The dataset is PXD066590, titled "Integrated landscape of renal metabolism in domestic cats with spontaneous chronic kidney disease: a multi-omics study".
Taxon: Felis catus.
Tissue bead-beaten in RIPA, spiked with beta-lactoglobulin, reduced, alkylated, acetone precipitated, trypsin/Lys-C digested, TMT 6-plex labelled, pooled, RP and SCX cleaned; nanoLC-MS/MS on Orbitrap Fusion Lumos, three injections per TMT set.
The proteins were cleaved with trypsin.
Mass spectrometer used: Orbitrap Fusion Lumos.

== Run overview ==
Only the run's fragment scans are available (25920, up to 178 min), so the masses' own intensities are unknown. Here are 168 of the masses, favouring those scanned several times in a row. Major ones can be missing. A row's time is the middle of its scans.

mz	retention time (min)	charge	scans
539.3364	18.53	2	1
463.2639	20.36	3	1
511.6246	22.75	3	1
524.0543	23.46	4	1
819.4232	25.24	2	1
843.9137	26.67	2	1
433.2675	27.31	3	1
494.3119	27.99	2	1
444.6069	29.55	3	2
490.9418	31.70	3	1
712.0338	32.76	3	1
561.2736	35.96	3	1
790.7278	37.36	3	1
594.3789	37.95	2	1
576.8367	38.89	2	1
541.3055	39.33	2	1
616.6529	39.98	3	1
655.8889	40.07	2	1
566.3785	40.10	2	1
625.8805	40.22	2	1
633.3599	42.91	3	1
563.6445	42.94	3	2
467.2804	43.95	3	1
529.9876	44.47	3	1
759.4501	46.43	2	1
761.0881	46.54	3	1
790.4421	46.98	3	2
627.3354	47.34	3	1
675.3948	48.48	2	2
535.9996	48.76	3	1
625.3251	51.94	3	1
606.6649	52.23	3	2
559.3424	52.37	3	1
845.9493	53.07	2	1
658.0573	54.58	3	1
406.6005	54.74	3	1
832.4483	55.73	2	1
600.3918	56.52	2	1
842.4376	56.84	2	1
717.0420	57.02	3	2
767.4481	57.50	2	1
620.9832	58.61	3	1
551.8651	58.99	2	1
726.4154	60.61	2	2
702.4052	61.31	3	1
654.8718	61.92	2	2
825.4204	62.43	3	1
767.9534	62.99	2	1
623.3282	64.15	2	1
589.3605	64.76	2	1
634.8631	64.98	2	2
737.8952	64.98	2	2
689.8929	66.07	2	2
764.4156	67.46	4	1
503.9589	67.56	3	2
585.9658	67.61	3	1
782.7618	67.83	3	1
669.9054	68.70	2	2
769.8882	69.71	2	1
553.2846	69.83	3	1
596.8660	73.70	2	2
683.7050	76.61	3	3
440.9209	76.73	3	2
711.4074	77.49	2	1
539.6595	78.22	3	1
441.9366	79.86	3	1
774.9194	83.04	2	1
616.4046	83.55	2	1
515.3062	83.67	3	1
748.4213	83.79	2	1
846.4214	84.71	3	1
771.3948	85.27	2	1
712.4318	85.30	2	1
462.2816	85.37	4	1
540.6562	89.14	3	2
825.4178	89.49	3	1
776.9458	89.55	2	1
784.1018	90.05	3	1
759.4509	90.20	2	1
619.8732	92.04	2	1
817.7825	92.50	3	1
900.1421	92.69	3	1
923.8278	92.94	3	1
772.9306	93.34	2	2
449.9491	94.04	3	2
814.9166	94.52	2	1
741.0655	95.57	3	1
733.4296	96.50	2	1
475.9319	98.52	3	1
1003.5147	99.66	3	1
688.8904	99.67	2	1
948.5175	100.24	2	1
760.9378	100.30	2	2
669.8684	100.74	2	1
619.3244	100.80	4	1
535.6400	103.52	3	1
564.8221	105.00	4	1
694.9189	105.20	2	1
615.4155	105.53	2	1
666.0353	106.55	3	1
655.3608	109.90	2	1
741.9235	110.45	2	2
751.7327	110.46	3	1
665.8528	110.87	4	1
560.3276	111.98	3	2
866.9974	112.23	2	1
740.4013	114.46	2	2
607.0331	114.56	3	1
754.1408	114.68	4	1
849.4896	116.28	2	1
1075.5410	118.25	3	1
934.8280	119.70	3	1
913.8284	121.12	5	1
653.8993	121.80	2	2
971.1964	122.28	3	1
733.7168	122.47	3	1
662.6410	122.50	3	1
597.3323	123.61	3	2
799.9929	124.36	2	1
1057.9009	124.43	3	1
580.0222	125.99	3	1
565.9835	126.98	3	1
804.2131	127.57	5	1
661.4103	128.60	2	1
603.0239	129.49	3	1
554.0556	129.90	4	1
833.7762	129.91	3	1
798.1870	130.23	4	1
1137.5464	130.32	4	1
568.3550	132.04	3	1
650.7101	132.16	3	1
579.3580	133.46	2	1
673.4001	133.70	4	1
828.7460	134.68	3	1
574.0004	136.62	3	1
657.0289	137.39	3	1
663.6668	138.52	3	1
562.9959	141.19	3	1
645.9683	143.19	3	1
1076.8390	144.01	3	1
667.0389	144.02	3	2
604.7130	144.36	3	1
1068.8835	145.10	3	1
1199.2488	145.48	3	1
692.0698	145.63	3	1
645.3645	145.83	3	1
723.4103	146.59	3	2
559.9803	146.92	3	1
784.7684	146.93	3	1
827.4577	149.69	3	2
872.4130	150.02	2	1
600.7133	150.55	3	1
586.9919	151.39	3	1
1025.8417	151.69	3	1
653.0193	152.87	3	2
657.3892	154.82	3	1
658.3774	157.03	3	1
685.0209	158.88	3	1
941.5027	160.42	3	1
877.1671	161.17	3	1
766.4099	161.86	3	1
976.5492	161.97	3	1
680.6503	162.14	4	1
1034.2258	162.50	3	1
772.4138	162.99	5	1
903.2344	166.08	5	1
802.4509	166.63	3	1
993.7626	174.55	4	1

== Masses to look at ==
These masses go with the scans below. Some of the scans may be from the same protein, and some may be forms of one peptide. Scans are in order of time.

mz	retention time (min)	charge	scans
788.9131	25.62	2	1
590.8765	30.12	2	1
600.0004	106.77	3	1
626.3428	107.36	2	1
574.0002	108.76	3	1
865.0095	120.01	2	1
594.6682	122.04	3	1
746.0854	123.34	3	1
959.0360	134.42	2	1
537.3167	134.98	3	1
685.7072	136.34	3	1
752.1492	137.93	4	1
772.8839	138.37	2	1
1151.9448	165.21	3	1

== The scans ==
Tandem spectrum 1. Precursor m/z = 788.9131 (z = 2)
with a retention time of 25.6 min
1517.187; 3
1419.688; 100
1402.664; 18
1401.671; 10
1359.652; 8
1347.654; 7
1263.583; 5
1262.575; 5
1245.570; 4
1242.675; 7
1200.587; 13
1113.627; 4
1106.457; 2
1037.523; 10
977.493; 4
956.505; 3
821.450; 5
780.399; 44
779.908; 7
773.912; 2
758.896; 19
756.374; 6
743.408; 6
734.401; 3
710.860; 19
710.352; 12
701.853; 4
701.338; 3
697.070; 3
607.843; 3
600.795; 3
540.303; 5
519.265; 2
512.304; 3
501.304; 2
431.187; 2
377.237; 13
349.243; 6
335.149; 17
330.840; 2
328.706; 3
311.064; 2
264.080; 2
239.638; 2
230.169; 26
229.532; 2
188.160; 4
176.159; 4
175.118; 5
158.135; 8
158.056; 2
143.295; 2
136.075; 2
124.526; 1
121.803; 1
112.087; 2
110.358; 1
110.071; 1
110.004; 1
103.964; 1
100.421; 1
Proposed peptide: [TMT6plex]-FYSEK[TMT6plex]EC[Carbamidomethyl]R [99%]
Ion assignments: 175.118 (y1) | 335.149 (y2) | 821.450 (y4) | 1037.523 (y6) | 519.265 (y6(2+)) | 1200.587 (y7) | 600.795 (y7(2+)) | 377.237 (b1) | 540.303 (b2) | 756.374 (b4) | 1113.627 (b5) | 1242.675 (b6) | 701.853 (b7(2+)) | 349.243 (a1) | 512.304 (a2) | 779.908 (precursor-H2O(2+)) | 780.399 (precursor-NH3(2+)) | 112.087 (R-NH3 immonium) | 136.075 (Y immonium) | 230.169 (whole tag)

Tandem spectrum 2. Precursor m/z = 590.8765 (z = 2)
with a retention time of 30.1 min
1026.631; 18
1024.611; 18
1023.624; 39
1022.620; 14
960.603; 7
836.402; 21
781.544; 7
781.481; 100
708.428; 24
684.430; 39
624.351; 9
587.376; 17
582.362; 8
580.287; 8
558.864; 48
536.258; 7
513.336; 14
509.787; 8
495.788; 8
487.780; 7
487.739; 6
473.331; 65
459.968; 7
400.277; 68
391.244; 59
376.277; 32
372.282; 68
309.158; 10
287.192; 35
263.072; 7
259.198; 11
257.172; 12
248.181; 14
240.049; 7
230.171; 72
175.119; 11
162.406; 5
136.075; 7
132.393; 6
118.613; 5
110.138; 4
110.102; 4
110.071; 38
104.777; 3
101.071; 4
Proposed peptide: [TMT6plex]-GLPPNPK[TMT6plex] [99%]
Ion assignments: 376.277 (y1) | 473.331 (y2) | 587.376 (y3) | 684.430 (y4) | 781.481 (y5) | 391.244 (y5(2+)) | 287.192 (b1) | 400.277 (b2) | 708.428 (b5) | 259.198 (a1) | 372.282 (a2) | 582.362 (precursor-NH3(2+)) | 309.158 (internal PPN) | 230.171 (whole tag)

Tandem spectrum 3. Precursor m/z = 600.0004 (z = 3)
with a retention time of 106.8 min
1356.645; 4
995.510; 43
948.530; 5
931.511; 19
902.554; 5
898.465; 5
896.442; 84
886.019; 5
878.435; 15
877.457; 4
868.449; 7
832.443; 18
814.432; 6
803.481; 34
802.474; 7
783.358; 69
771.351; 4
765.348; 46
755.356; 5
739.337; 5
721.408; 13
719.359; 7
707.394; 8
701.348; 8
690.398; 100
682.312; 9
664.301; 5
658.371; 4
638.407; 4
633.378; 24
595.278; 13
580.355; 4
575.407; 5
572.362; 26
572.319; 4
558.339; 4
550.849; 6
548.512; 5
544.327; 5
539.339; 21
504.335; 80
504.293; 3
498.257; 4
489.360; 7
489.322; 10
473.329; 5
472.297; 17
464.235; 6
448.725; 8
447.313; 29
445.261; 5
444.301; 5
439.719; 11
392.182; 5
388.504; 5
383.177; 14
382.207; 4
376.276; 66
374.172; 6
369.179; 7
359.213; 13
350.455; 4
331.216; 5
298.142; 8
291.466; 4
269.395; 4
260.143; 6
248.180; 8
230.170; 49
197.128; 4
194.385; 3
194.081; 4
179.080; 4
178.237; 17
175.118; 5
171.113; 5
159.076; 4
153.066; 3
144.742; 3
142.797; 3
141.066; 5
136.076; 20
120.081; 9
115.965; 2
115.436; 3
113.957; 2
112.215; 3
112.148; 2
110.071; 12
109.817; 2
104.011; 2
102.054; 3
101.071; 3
Proposed peptide: [TMT6plex]-M[Oxidation]SMSTLVLGEGAK[TMT6plex] [85%]; alternatively [TMT6plex]-MSM[Oxidation]STLVLGEGAK[TMT6plex] [15%]
Ion assignments (best match): 376.276 (y1) | 447.313 (y2) | 504.335 (y3) | 633.378 (y4) | 690.398 (y5) | 803.481 (y6) | 902.554 (y7) | 464.235 (b2) | 595.278 (b3) | 682.312 (b4) | 783.358 (b5) | 896.442 (b6) | 995.510 (b7) | 664.301 (b4-H2O) | 719.359 (b5-CH4SO) | 765.348 (b5-H2O) | 832.443 (b6-CH4SO) | 878.435 (b6-H2O) | 931.511 (b7-CH4SO) | 868.449 (a6) | 171.113 (internal LG) | 102.054 (E immonium) | 230.170 (whole tag)

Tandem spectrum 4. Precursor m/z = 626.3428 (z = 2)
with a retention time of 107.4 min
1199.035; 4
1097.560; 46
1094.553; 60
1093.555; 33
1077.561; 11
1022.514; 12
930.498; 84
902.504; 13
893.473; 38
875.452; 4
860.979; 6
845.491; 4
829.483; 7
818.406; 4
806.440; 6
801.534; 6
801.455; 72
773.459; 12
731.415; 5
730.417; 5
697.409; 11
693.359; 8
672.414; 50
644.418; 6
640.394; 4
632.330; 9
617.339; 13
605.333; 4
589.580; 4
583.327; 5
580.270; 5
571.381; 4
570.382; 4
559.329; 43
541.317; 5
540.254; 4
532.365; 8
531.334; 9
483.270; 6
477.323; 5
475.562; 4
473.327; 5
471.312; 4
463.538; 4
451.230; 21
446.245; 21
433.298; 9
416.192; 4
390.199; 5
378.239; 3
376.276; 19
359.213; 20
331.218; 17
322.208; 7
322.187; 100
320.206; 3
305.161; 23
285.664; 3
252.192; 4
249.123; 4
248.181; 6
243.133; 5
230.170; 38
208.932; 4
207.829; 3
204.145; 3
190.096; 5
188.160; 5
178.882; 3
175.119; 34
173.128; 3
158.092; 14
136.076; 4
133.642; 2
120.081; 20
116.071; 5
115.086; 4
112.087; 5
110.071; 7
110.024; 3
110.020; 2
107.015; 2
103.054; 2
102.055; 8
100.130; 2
Proposed peptide: [TMT6plex]-ESLLEEFR [99%]
Ion assignments: 175.119 (y1) | 322.187 (y2) | 451.230 (y3) | 580.270 (y4) | 693.359 (y5) | 806.440 (y6) | 893.473 (y7) | 359.213 (b1) | 446.245 (b2) | 559.329 (b3) | 672.414 (b4) | 801.455 (b5) | 930.498 (b6) | 1077.561 (b7) | 158.092 (y1-NH3) | 305.161 (y2-NH3) | 541.317 (b3-H2O) | 331.218 (a1) | 531.334 (a3) | 644.418 (a4) | 773.459 (a5) | 902.504 (a6) | 617.339 (precursor-H2O(2+)) | 243.133 (internal LE) | 102.055 (E immonium) | 112.087 (R-NH3 immonium) | 120.081 (F immonium) | 230.170 (whole tag)

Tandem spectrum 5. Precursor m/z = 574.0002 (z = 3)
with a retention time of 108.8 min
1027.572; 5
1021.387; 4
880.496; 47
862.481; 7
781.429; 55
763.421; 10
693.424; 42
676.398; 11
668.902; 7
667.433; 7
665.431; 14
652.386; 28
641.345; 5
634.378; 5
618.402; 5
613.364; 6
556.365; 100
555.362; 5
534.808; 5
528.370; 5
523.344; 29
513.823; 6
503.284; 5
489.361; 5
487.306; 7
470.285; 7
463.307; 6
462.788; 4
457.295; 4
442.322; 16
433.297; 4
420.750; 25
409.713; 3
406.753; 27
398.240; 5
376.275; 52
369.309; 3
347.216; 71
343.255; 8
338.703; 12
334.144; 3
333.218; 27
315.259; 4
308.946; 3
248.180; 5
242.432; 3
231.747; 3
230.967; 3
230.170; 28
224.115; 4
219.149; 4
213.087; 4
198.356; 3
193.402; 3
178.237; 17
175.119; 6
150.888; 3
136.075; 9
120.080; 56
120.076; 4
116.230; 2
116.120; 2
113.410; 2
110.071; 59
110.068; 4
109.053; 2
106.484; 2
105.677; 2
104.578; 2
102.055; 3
Proposed peptide: [TMT6plex]-LVNHFVEEFK[TMT6plex] [99%]
Ion assignments: 376.275 (y1) | 523.344 (y2) | 652.386 (y3) | 781.429 (y4) | 880.496 (y5) | 1027.572 (y6) | 343.255 (b1) | 442.322 (b2) | 556.365 (b3) | 693.424 (b4) | 347.216 (b4(2+)) | 420.750 (b5(2+)) | 470.285 (b6(2+)) | 534.808 (b7(2+)) | 634.378 (y3-H2O) | 763.421 (y4-H2O) | 862.481 (y5-H2O) | 676.398 (b4-NH3) | 338.703 (b4-NH3(2+)) | 315.259 (a1) | 528.370 (a3) | 665.431 (a4) | 102.055 (E immonium) | 110.071 (H immonium) | 120.080 (F immonium) | 230.170 (whole tag)

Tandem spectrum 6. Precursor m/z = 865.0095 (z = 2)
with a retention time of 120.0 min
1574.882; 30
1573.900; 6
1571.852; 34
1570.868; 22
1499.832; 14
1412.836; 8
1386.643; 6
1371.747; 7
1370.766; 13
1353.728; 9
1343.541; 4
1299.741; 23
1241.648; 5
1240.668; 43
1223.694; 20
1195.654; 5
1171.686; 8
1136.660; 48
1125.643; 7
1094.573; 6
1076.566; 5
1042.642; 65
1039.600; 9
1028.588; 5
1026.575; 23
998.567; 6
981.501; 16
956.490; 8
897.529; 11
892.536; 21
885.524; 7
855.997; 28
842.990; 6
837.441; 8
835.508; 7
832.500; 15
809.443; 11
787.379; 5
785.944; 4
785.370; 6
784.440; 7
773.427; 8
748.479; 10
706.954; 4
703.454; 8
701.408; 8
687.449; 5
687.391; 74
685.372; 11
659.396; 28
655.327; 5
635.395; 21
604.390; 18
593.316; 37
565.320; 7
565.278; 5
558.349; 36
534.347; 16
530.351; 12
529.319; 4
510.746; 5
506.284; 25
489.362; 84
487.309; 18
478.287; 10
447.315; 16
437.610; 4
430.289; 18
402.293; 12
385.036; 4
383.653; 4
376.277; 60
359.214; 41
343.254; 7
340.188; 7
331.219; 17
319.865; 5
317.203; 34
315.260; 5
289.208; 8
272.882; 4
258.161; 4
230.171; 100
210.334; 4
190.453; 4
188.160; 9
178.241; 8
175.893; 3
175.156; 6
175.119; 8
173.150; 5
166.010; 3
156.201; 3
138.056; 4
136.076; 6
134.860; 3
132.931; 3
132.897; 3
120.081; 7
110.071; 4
Proposed peptide: [TMT6plex]-SLGAEPLEVDLK[TMT6plex] [99%]
Ion assignments: 376.277 (y1) | 489.362 (y2) | 604.390 (y3) | 703.454 (y4) | 832.500 (y5) | 1042.642 (y7) | 1171.686 (y8) | 1299.741 (y10) | 1412.836 (y11) | 317.203 (b1) | 430.289 (b2) | 487.309 (b3) | 558.349 (b4) | 687.391 (b5) | 784.440 (b6) | 897.529 (b7) | 1026.575 (b8) | 1125.643 (b9) | 1240.668 (b10) | 289.208 (a1) | 402.293 (a2) | 530.351 (a4) | 659.396 (a5) | 340.188 (internal EPL) | 230.171 (whole tag)

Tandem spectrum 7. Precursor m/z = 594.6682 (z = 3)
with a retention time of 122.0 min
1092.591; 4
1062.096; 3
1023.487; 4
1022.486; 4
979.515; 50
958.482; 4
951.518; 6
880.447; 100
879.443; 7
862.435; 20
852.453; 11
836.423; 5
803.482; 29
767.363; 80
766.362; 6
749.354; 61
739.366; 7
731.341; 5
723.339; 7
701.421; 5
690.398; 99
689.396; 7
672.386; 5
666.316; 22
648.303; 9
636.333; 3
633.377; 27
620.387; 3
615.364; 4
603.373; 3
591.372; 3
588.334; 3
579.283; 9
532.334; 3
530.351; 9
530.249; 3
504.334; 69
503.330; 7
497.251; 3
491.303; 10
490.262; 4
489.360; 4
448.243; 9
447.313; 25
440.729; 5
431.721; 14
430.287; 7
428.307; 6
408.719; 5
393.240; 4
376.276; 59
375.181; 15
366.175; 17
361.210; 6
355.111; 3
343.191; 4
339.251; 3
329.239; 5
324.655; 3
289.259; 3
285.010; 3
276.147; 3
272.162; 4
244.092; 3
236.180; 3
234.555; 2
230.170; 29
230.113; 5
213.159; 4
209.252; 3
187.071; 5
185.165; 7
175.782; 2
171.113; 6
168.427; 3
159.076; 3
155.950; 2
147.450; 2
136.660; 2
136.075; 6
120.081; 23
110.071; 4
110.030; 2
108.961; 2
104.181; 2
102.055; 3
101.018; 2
Relative to scan 3, the neutral mass is about 16.00 Da lighter. Shared peaks include that scan's y1, y2, y3, y4, y5 and y6. Shifted by that mass: that scan's b2 to 448.243, b3 to 579.283, b4 to 666.316, b5 to 767.363, b6 to 880.447.
Proposed peptide: [TMT6plex]-MSMSTLVLGEGAK[TMT6plex] [99%]
Ion assignments: 376.276 (y1) | 447.313 (y2) | 504.334 (y3) | 633.377 (y4) | 690.398 (y5) | 803.482 (y6) | 361.210 (b1) | 448.243 (b2) | 579.283 (b3) | 666.316 (b4) | 767.363 (b5) | 880.447 (b6) | 979.515 (b7) | 1092.591 (b8) | 430.287 (y2-NH3) | 615.364 (y4-H2O) | 672.386 (y5-H2O) | 393.240 (y6-H2O(2+)) | 648.303 (b4-H2O) | 749.354 (b5-H2O) | 862.435 (b6-H2O) | 739.366 (a5) | 852.453 (a6) | 951.518 (a7) | 159.076 (internal GE-CO) | 171.113 (internal LG) | 185.165 (internal LV-CO) | 187.071 (internal GE) | 213.159 (internal LV) | 244.092 (internal GEG) | 102.055 (E immonium) | 230.170 (whole tag)

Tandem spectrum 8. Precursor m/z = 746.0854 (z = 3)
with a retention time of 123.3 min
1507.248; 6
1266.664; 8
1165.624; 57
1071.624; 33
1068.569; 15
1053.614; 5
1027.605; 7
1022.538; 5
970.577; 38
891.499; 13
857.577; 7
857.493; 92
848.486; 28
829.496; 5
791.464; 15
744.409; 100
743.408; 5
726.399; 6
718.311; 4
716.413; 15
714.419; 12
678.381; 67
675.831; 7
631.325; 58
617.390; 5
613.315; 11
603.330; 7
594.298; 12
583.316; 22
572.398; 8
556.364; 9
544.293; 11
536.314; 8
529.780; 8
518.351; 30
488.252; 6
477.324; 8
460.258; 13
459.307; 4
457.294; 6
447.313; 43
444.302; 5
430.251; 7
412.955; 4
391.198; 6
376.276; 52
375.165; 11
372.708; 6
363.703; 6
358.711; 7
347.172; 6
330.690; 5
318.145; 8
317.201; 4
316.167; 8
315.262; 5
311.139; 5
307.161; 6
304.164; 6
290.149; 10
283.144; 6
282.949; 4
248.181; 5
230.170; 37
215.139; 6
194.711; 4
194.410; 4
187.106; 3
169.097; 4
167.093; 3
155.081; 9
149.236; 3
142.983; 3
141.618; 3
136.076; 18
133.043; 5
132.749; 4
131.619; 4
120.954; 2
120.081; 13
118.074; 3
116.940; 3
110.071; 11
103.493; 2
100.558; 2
Proposed peptide: [TMT6plex]-EANSIIITPGYGLC[Carbamidomethyl]AAK[TMT6plex] [99%]
Ion assignments: 376.276 (y1) | 447.313 (y2) | 518.351 (y3) | 678.381 (y4) | 791.464 (y5) | 848.486 (y6) | 1068.569 (y8) | 1165.624 (y9) | 583.316 (y9(2+)) | 1266.664 (y10) | 430.251 (b2) | 544.293 (b3) | 631.325 (b4) | 744.409 (b5) | 857.493 (b6) | 970.577 (b7) | 1071.624 (b8) | 613.315 (b4-H2O) | 726.399 (b5-H2O) | 1053.614 (b8-H2O) | 603.330 (a4) | 716.413 (a5) | 829.496 (a6) | 155.081 (internal PG) | 215.139 (internal IT) | 318.145 (internal PGY) | 375.165 (internal PGYG) | 391.198 (internal GYGL) | 488.252 (internal PGYGL) | 133.043 (C(cam) immonium) | 136.076 (Y immonium) | 230.170 (whole tag)

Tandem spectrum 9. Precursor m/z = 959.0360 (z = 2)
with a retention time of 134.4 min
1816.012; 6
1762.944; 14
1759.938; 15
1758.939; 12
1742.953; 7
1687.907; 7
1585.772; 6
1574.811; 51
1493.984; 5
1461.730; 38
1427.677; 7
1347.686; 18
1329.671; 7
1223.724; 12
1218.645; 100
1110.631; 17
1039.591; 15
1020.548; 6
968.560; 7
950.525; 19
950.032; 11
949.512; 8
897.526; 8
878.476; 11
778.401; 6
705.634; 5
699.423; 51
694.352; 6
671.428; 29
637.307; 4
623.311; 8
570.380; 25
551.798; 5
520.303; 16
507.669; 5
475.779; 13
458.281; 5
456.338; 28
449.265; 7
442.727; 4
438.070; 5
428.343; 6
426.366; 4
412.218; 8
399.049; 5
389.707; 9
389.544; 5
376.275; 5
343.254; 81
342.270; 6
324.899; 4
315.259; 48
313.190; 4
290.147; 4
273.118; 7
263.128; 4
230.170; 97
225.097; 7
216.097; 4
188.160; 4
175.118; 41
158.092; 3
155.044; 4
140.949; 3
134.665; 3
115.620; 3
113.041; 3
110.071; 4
Proposed peptide: [TMT6plex]-IINEPTAAAIAYGLDR [99%]
Ion assignments: 175.118 (y1) | 290.147 (y2) | 623.311 (y5) | 694.352 (y6) | 878.476 (y8) | 949.512 (y9) | 1020.548 (y10) | 1218.645 (y12) | 1347.686 (y13) | 1461.730 (y14) | 1574.811 (y15) | 343.254 (b1) | 456.338 (b2) | 570.380 (b3) | 699.423 (b4) | 897.526 (b6) | 968.560 (b7) | 1039.591 (b8) | 1110.631 (b9) | 1223.724 (b10) | 1742.953 (b15) | 158.092 (y1-NH3) | 273.118 (y2-NH3) | 1329.671 (y13-H2O) | 315.259 (a1) | 428.343 (a2) | 671.428 (a4) | 950.032 (precursor-H2O(2+)) | 950.525 (precursor-NH3(2+)) | 412.218 (internal PTAAA) | 230.170 (whole tag)

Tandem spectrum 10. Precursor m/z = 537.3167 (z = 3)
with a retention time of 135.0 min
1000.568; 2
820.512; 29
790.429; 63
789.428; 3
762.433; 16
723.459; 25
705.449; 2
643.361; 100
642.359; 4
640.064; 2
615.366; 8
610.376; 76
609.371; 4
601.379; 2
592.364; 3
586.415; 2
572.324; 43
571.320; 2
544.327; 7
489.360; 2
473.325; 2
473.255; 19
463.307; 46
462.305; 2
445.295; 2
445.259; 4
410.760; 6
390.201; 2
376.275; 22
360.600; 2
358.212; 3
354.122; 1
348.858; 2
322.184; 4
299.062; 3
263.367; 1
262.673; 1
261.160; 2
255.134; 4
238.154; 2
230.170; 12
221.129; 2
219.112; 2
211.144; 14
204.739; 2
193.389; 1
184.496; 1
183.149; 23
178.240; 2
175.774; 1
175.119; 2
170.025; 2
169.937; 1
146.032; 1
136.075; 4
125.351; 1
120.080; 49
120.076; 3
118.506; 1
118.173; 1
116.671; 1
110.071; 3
Proposed peptide: [TMT6plex]-GGEVAFPLFSK[TMT6plex] [99%]
Ion assignments: 376.275 (y1) | 463.307 (y2) | 610.376 (y3) | 723.459 (y4) | 820.512 (y5) | 410.760 (y5(2+)) | 473.255 (b3) | 572.324 (b4) | 643.361 (b5) | 790.429 (b6) | 1000.568 (b8) | 445.295 (y2-H2O) | 592.364 (y3-H2O) | 705.449 (y4-H2O) | 445.259 (a3) | 544.327 (a4) | 615.366 (a5) | 762.433 (a6) | 183.149 (internal PL-CO) | 211.144 (internal PL) | 219.112 (internal AF) | 261.160 (internal LF) | 358.212 (internal FPL) | 120.080 (F immonium) | 230.170 (whole tag)

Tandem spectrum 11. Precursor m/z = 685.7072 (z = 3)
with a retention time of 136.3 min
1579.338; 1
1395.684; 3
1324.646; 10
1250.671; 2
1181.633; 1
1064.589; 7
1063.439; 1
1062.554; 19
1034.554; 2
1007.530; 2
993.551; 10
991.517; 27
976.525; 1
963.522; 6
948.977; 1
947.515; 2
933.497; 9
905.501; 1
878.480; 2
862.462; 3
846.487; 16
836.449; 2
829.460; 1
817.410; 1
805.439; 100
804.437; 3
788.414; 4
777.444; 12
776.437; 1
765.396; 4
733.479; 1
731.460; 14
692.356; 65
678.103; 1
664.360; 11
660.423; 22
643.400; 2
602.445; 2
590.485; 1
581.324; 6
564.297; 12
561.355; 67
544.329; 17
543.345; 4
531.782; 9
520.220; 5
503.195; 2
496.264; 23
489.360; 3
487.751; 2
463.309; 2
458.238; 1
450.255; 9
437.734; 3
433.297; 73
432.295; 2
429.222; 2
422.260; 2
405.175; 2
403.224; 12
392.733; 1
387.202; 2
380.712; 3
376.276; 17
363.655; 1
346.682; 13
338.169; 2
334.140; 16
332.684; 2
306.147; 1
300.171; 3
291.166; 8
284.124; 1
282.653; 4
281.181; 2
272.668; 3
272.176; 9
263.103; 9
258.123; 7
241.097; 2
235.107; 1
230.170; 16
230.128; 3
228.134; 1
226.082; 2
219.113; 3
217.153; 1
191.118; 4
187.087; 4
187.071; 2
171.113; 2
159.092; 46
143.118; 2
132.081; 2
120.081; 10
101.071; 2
Proposed peptide: [TMT6plex]-GYNQLWAFDAVQGK[TMT6plex] [99%]
Ion assignments: 376.276 (y1) | 433.297 (y2) | 217.153 (y2(2+)) | 561.355 (y3) | 281.181 (y3(2+)) | 660.423 (y4) | 731.460 (y5) | 846.487 (y6) | 993.551 (y7) | 1064.589 (y8) | 1250.671 (y9) | 450.255 (b2) | 564.297 (b3) | 692.356 (b4) | 805.439 (b5) | 991.517 (b6) | 1062.554 (b7) | 1324.646 (b9) | 1395.684 (b10) | 543.345 (y3-H2O) | 544.329 (y3-NH3) | 272.668 (y3-NH3(2+)) | 643.400 (y4-NH3) | 829.460 (y6-NH3) | 976.525 (y7-NH3) | 788.414 (b5-NH3) | 422.260 (a2) | 664.360 (a4) | 777.444 (a5) | 963.522 (a6) | 1034.554 (a7) | 143.118 (internal AV-CO) | 171.113 (internal AV) | 187.071 (internal DA) | 191.118 (internal AF-CO) | 219.113 (internal AF) | 228.134 (internal VQ) | 230.128 (internal WA-CO) | 235.107 (internal FD-CO) | 258.123 (internal WA) | 263.103 (internal FD) | 272.176 (internal LW-CO) | 300.171 (internal LW) | 334.140 (internal AFD) | 405.175 (internal AFDA) | 520.220 (internal WAFD) | 101.071 (Q immonium) | 120.081 (F immonium) | 159.092 (W immonium) | 230.170 (whole tag)
Likely also present: [TMT6plex]-TYEAALETIQNMSK[TMT6plex] [z=3] - 463.309 (y2) | 765.396 (b5) | 836.449 (y5) | 878.480 (b6) | 1007.530 (b7)

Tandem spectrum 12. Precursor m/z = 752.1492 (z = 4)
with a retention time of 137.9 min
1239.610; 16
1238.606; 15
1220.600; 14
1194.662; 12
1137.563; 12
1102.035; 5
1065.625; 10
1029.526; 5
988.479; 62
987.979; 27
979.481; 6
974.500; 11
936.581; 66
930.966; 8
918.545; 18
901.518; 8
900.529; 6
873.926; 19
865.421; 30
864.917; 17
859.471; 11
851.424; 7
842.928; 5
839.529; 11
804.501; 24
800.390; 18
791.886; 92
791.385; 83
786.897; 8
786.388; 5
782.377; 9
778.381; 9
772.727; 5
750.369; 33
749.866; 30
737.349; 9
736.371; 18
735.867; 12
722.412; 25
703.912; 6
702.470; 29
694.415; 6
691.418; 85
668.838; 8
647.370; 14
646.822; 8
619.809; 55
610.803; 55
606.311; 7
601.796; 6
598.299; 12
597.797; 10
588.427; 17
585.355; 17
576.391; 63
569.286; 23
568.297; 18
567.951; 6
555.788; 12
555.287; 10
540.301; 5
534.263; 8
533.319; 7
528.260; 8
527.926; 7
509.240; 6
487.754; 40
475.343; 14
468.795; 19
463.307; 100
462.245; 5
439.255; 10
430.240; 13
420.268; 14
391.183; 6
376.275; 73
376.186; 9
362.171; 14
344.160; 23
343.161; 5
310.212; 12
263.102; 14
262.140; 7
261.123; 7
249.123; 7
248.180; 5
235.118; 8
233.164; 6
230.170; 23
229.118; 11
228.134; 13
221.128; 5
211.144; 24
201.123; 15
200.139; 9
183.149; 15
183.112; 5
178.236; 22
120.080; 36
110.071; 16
Proposed peptide: [TMT6plex]-NLQHHDYTPYTFLDLNLDLSK[TMT6plex] [99%]
Ion assignments: 376.275 (y1) | 463.307 (y2) | 576.391 (y3) | 691.418 (y4) | 804.501 (y5) | 918.545 (y6) | 703.912 (y10(2+)) | 585.355 (b3) | 722.412 (b4) | 859.471 (b5) | 430.240 (b5(2+)) | 974.500 (b6) | 487.754 (b6(2+)) | 1137.563 (b7) | 569.286 (b7(2+)) | 1238.606 (b8) | 619.809 (b8(2+)) | 749.866 (b10(2+)) | 800.390 (b11(2+)) | 873.926 (b12(2+)) | 987.979 (b14(2+)) | 900.529 (y6-H2O) | 901.518 (y6-NH3) | 1220.600 (b8-H2O) | 610.803 (b8-H2O(2+)) | 791.385 (b11-H2O(2+)) | 864.917 (b12-H2O(2+)) | 694.415 (a4) | 183.112 (internal LS-H2O) | 200.139 (internal LN-CO) | 201.123 (internal LS) | 221.128 (internal TF-CO) | 228.134 (internal LN) | 229.118 (internal LD) | 249.123 (internal TF) | 261.123 (internal PY) | 343.161 (internal DLN) | 344.160 (internal YTP-H2O) | 362.171 (internal YTP) | 376.186 (internal FLD) | 509.240 (internal PYTF) | 737.349 (internal PYTFLD) | 110.071 (H immonium) | 120.080 (F immonium) | 230.170 (whole tag) | 750.369 (b10(2+) iso1) | 791.886 (b11-H2O(2+) iso1) | 865.421 (b12-H2O(2+) iso1) | 988.479 (b14(2+) iso1) | 1239.610 (b8 iso1)

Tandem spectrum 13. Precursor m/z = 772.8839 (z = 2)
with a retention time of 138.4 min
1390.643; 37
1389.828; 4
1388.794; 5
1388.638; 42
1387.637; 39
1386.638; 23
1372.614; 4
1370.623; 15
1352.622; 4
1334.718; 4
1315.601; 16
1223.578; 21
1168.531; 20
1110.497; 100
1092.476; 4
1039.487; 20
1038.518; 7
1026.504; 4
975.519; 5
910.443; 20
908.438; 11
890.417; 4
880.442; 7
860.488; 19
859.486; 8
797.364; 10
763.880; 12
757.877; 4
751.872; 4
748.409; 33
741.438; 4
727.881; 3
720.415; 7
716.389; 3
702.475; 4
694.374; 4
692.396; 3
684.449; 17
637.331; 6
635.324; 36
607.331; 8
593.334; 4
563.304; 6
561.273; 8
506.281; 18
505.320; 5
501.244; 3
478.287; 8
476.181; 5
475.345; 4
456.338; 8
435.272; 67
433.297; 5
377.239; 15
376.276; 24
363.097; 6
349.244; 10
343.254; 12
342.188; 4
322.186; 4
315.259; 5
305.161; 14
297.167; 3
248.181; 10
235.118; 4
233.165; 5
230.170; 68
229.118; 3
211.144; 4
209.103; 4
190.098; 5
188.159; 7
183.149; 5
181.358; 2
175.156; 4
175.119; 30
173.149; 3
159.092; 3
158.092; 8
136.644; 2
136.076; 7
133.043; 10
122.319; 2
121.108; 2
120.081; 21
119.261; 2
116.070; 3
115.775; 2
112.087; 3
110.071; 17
Proposed peptide: [TMT6plex]-FEELC[Carbamidomethyl]SDLFR [99%]
Ion assignments: 175.119 (y1) | 322.186 (y2) | 435.272 (y3) | 637.331 (y5) | 797.364 (y6) | 910.443 (y7) | 1039.487 (y8) | 1168.531 (y9) | 377.239 (b1) | 506.281 (b2) | 635.324 (b3) | 748.409 (b4) | 908.438 (b5) | 1110.497 (b7) | 1223.578 (b8) | 158.092 (y1-NH3) | 305.161 (y2-NH3) | 349.244 (a1) | 478.287 (a2) | 607.331 (a3) | 720.415 (a4) | 880.442 (a5) | 763.880 (precursor-H2O(2+)) | 229.118 (internal DL) | 363.097 (internal C[Carbamidomethyl]SD) | 476.181 (internal LC[Carbamidomethyl]SD) | 112.087 (R-NH3 immonium) | 120.081 (F immonium) | 133.043 (C(cam) immonium) | 230.170 (whole tag)

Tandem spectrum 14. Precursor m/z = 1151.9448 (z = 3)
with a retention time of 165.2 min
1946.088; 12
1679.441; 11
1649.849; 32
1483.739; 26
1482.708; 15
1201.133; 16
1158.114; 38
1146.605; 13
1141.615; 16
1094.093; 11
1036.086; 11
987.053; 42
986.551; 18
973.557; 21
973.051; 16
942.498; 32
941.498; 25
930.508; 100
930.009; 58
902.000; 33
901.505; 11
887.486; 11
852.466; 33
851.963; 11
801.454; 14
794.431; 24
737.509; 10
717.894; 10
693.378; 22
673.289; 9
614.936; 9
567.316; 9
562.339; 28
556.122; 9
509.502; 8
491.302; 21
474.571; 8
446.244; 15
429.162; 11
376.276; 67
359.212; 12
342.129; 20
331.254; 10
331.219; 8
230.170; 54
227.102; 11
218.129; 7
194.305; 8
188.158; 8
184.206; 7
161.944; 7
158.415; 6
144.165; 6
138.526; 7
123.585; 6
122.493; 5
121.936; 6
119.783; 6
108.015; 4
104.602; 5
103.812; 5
Compared with scan 4, this peptide measures about 2202.14 Da heavier. Shared peaks include scan 4's b1, b2, b5 and b6.
Proposed peptide: [TMT6plex]-ESLLEEFREVALGVGIPEDSIFTMADK[TMT6plex] [99%]
Ion assignments: 376.276 (y1) | 491.302 (y2) | 562.339 (y3) | 693.378 (y4) | 794.431 (y5) | 941.498 (y6) | 1141.615 (y8) | 359.212 (b1) | 446.244 (b2) | 801.454 (b5) | 930.508 (b6) | 851.963 (b13(2+)) | 901.505 (b14(2+)) | 930.009 (b15(2+)) | 986.551 (b16(2+)) | 331.219 (a1) | 227.102 (internal PE) | 342.129 (internal PED) | 429.162 (internal PEDS) | 230.170 (whole tag) | 987.053 (b16(2+) iso1)

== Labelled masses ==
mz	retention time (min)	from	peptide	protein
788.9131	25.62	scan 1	[TMT6plex]-FYSEK[TMT6plex]EC[Carbamidomethyl]R	AMBP
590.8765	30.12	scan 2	[TMT6plex]-GLPPNPK[TMT6plex]	NDUFV3
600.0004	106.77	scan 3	[TMT6plex]-M[Oxidation]SMSTLVLGEGAK[TMT6plex] (site uncertain)	AMBP
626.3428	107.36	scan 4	[TMT6plex]-ESLLEEFR	AMBP
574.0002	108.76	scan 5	[TMT6plex]-LVNHFVEEFK[TMT6plex]	Heat shock protein family A (Hsp70) member 1B (A0ABI7Y0D6)
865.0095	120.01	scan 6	[TMT6plex]-SLGAEPLEVDLK[TMT6plex]	NNT
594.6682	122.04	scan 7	[TMT6plex]-MSMSTLVLGEGAK[TMT6plex]	AMBP
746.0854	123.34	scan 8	[TMT6plex]-EANSIIITPGYGLC[Carbamidomethyl]AAK[TMT6plex]	NNT
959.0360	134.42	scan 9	[TMT6plex]-IINEPTAAAIAYGLDR	Heat shock protein family A (Hsp70) member 1B (A0ABI7Y0D6)
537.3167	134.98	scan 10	[TMT6plex]-GGEVAFPLFSK[TMT6plex]	NDUFV3
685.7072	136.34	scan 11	[TMT6plex]-GYNQLWAFDAVQGK[TMT6plex]	AMBP
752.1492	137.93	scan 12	[TMT6plex]-NLQHHDYTPYTFLDLNLDLSK[TMT6plex]	NDUFV3
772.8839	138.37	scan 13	[TMT6plex]-FEELC[Carbamidomethyl]SDLFR	Heat shock protein family A (Hsp70) member 1B (A0ABI7Y0D6)
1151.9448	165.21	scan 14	[TMT6plex]-ESLLEEFREVALGVGIPEDSIFTMADK[TMT6plex]	AMBP

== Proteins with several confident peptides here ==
- Scans 1, 3, 4, 7, 11 and 14: 5 peptides of Protein AMBP (AMBP, E1CJT2). These scans cover residues 63-75, 159-185, 298-311 and 327-334 of its 352 residues.
- Scans 2, 10 and 12: 3 peptides of NADH dehydrogenase [ubiquinone] flavoprotein 3, mitochondrial (NDUFV3, A0ABI7ZLT0). These scans cover residues 44-50, 342-352 and 410-430 of its 445 residues.
- Scans 5, 9 and 13: 3 peptides of Heat shock protein family A (Hsp70) member 1B (LOC105260573, A0ABI7Y0D6). These scans cover residues 172-187, 237-246 and 302-311 of its 641 residues.
- Scans 6 and 8: 2 peptides of proton-translocating NAD(P)(+) transhydrogenase (NNT, A0ABI7ZK95). These scans cover residues 270-281 and 925-941 of its 1088 residues.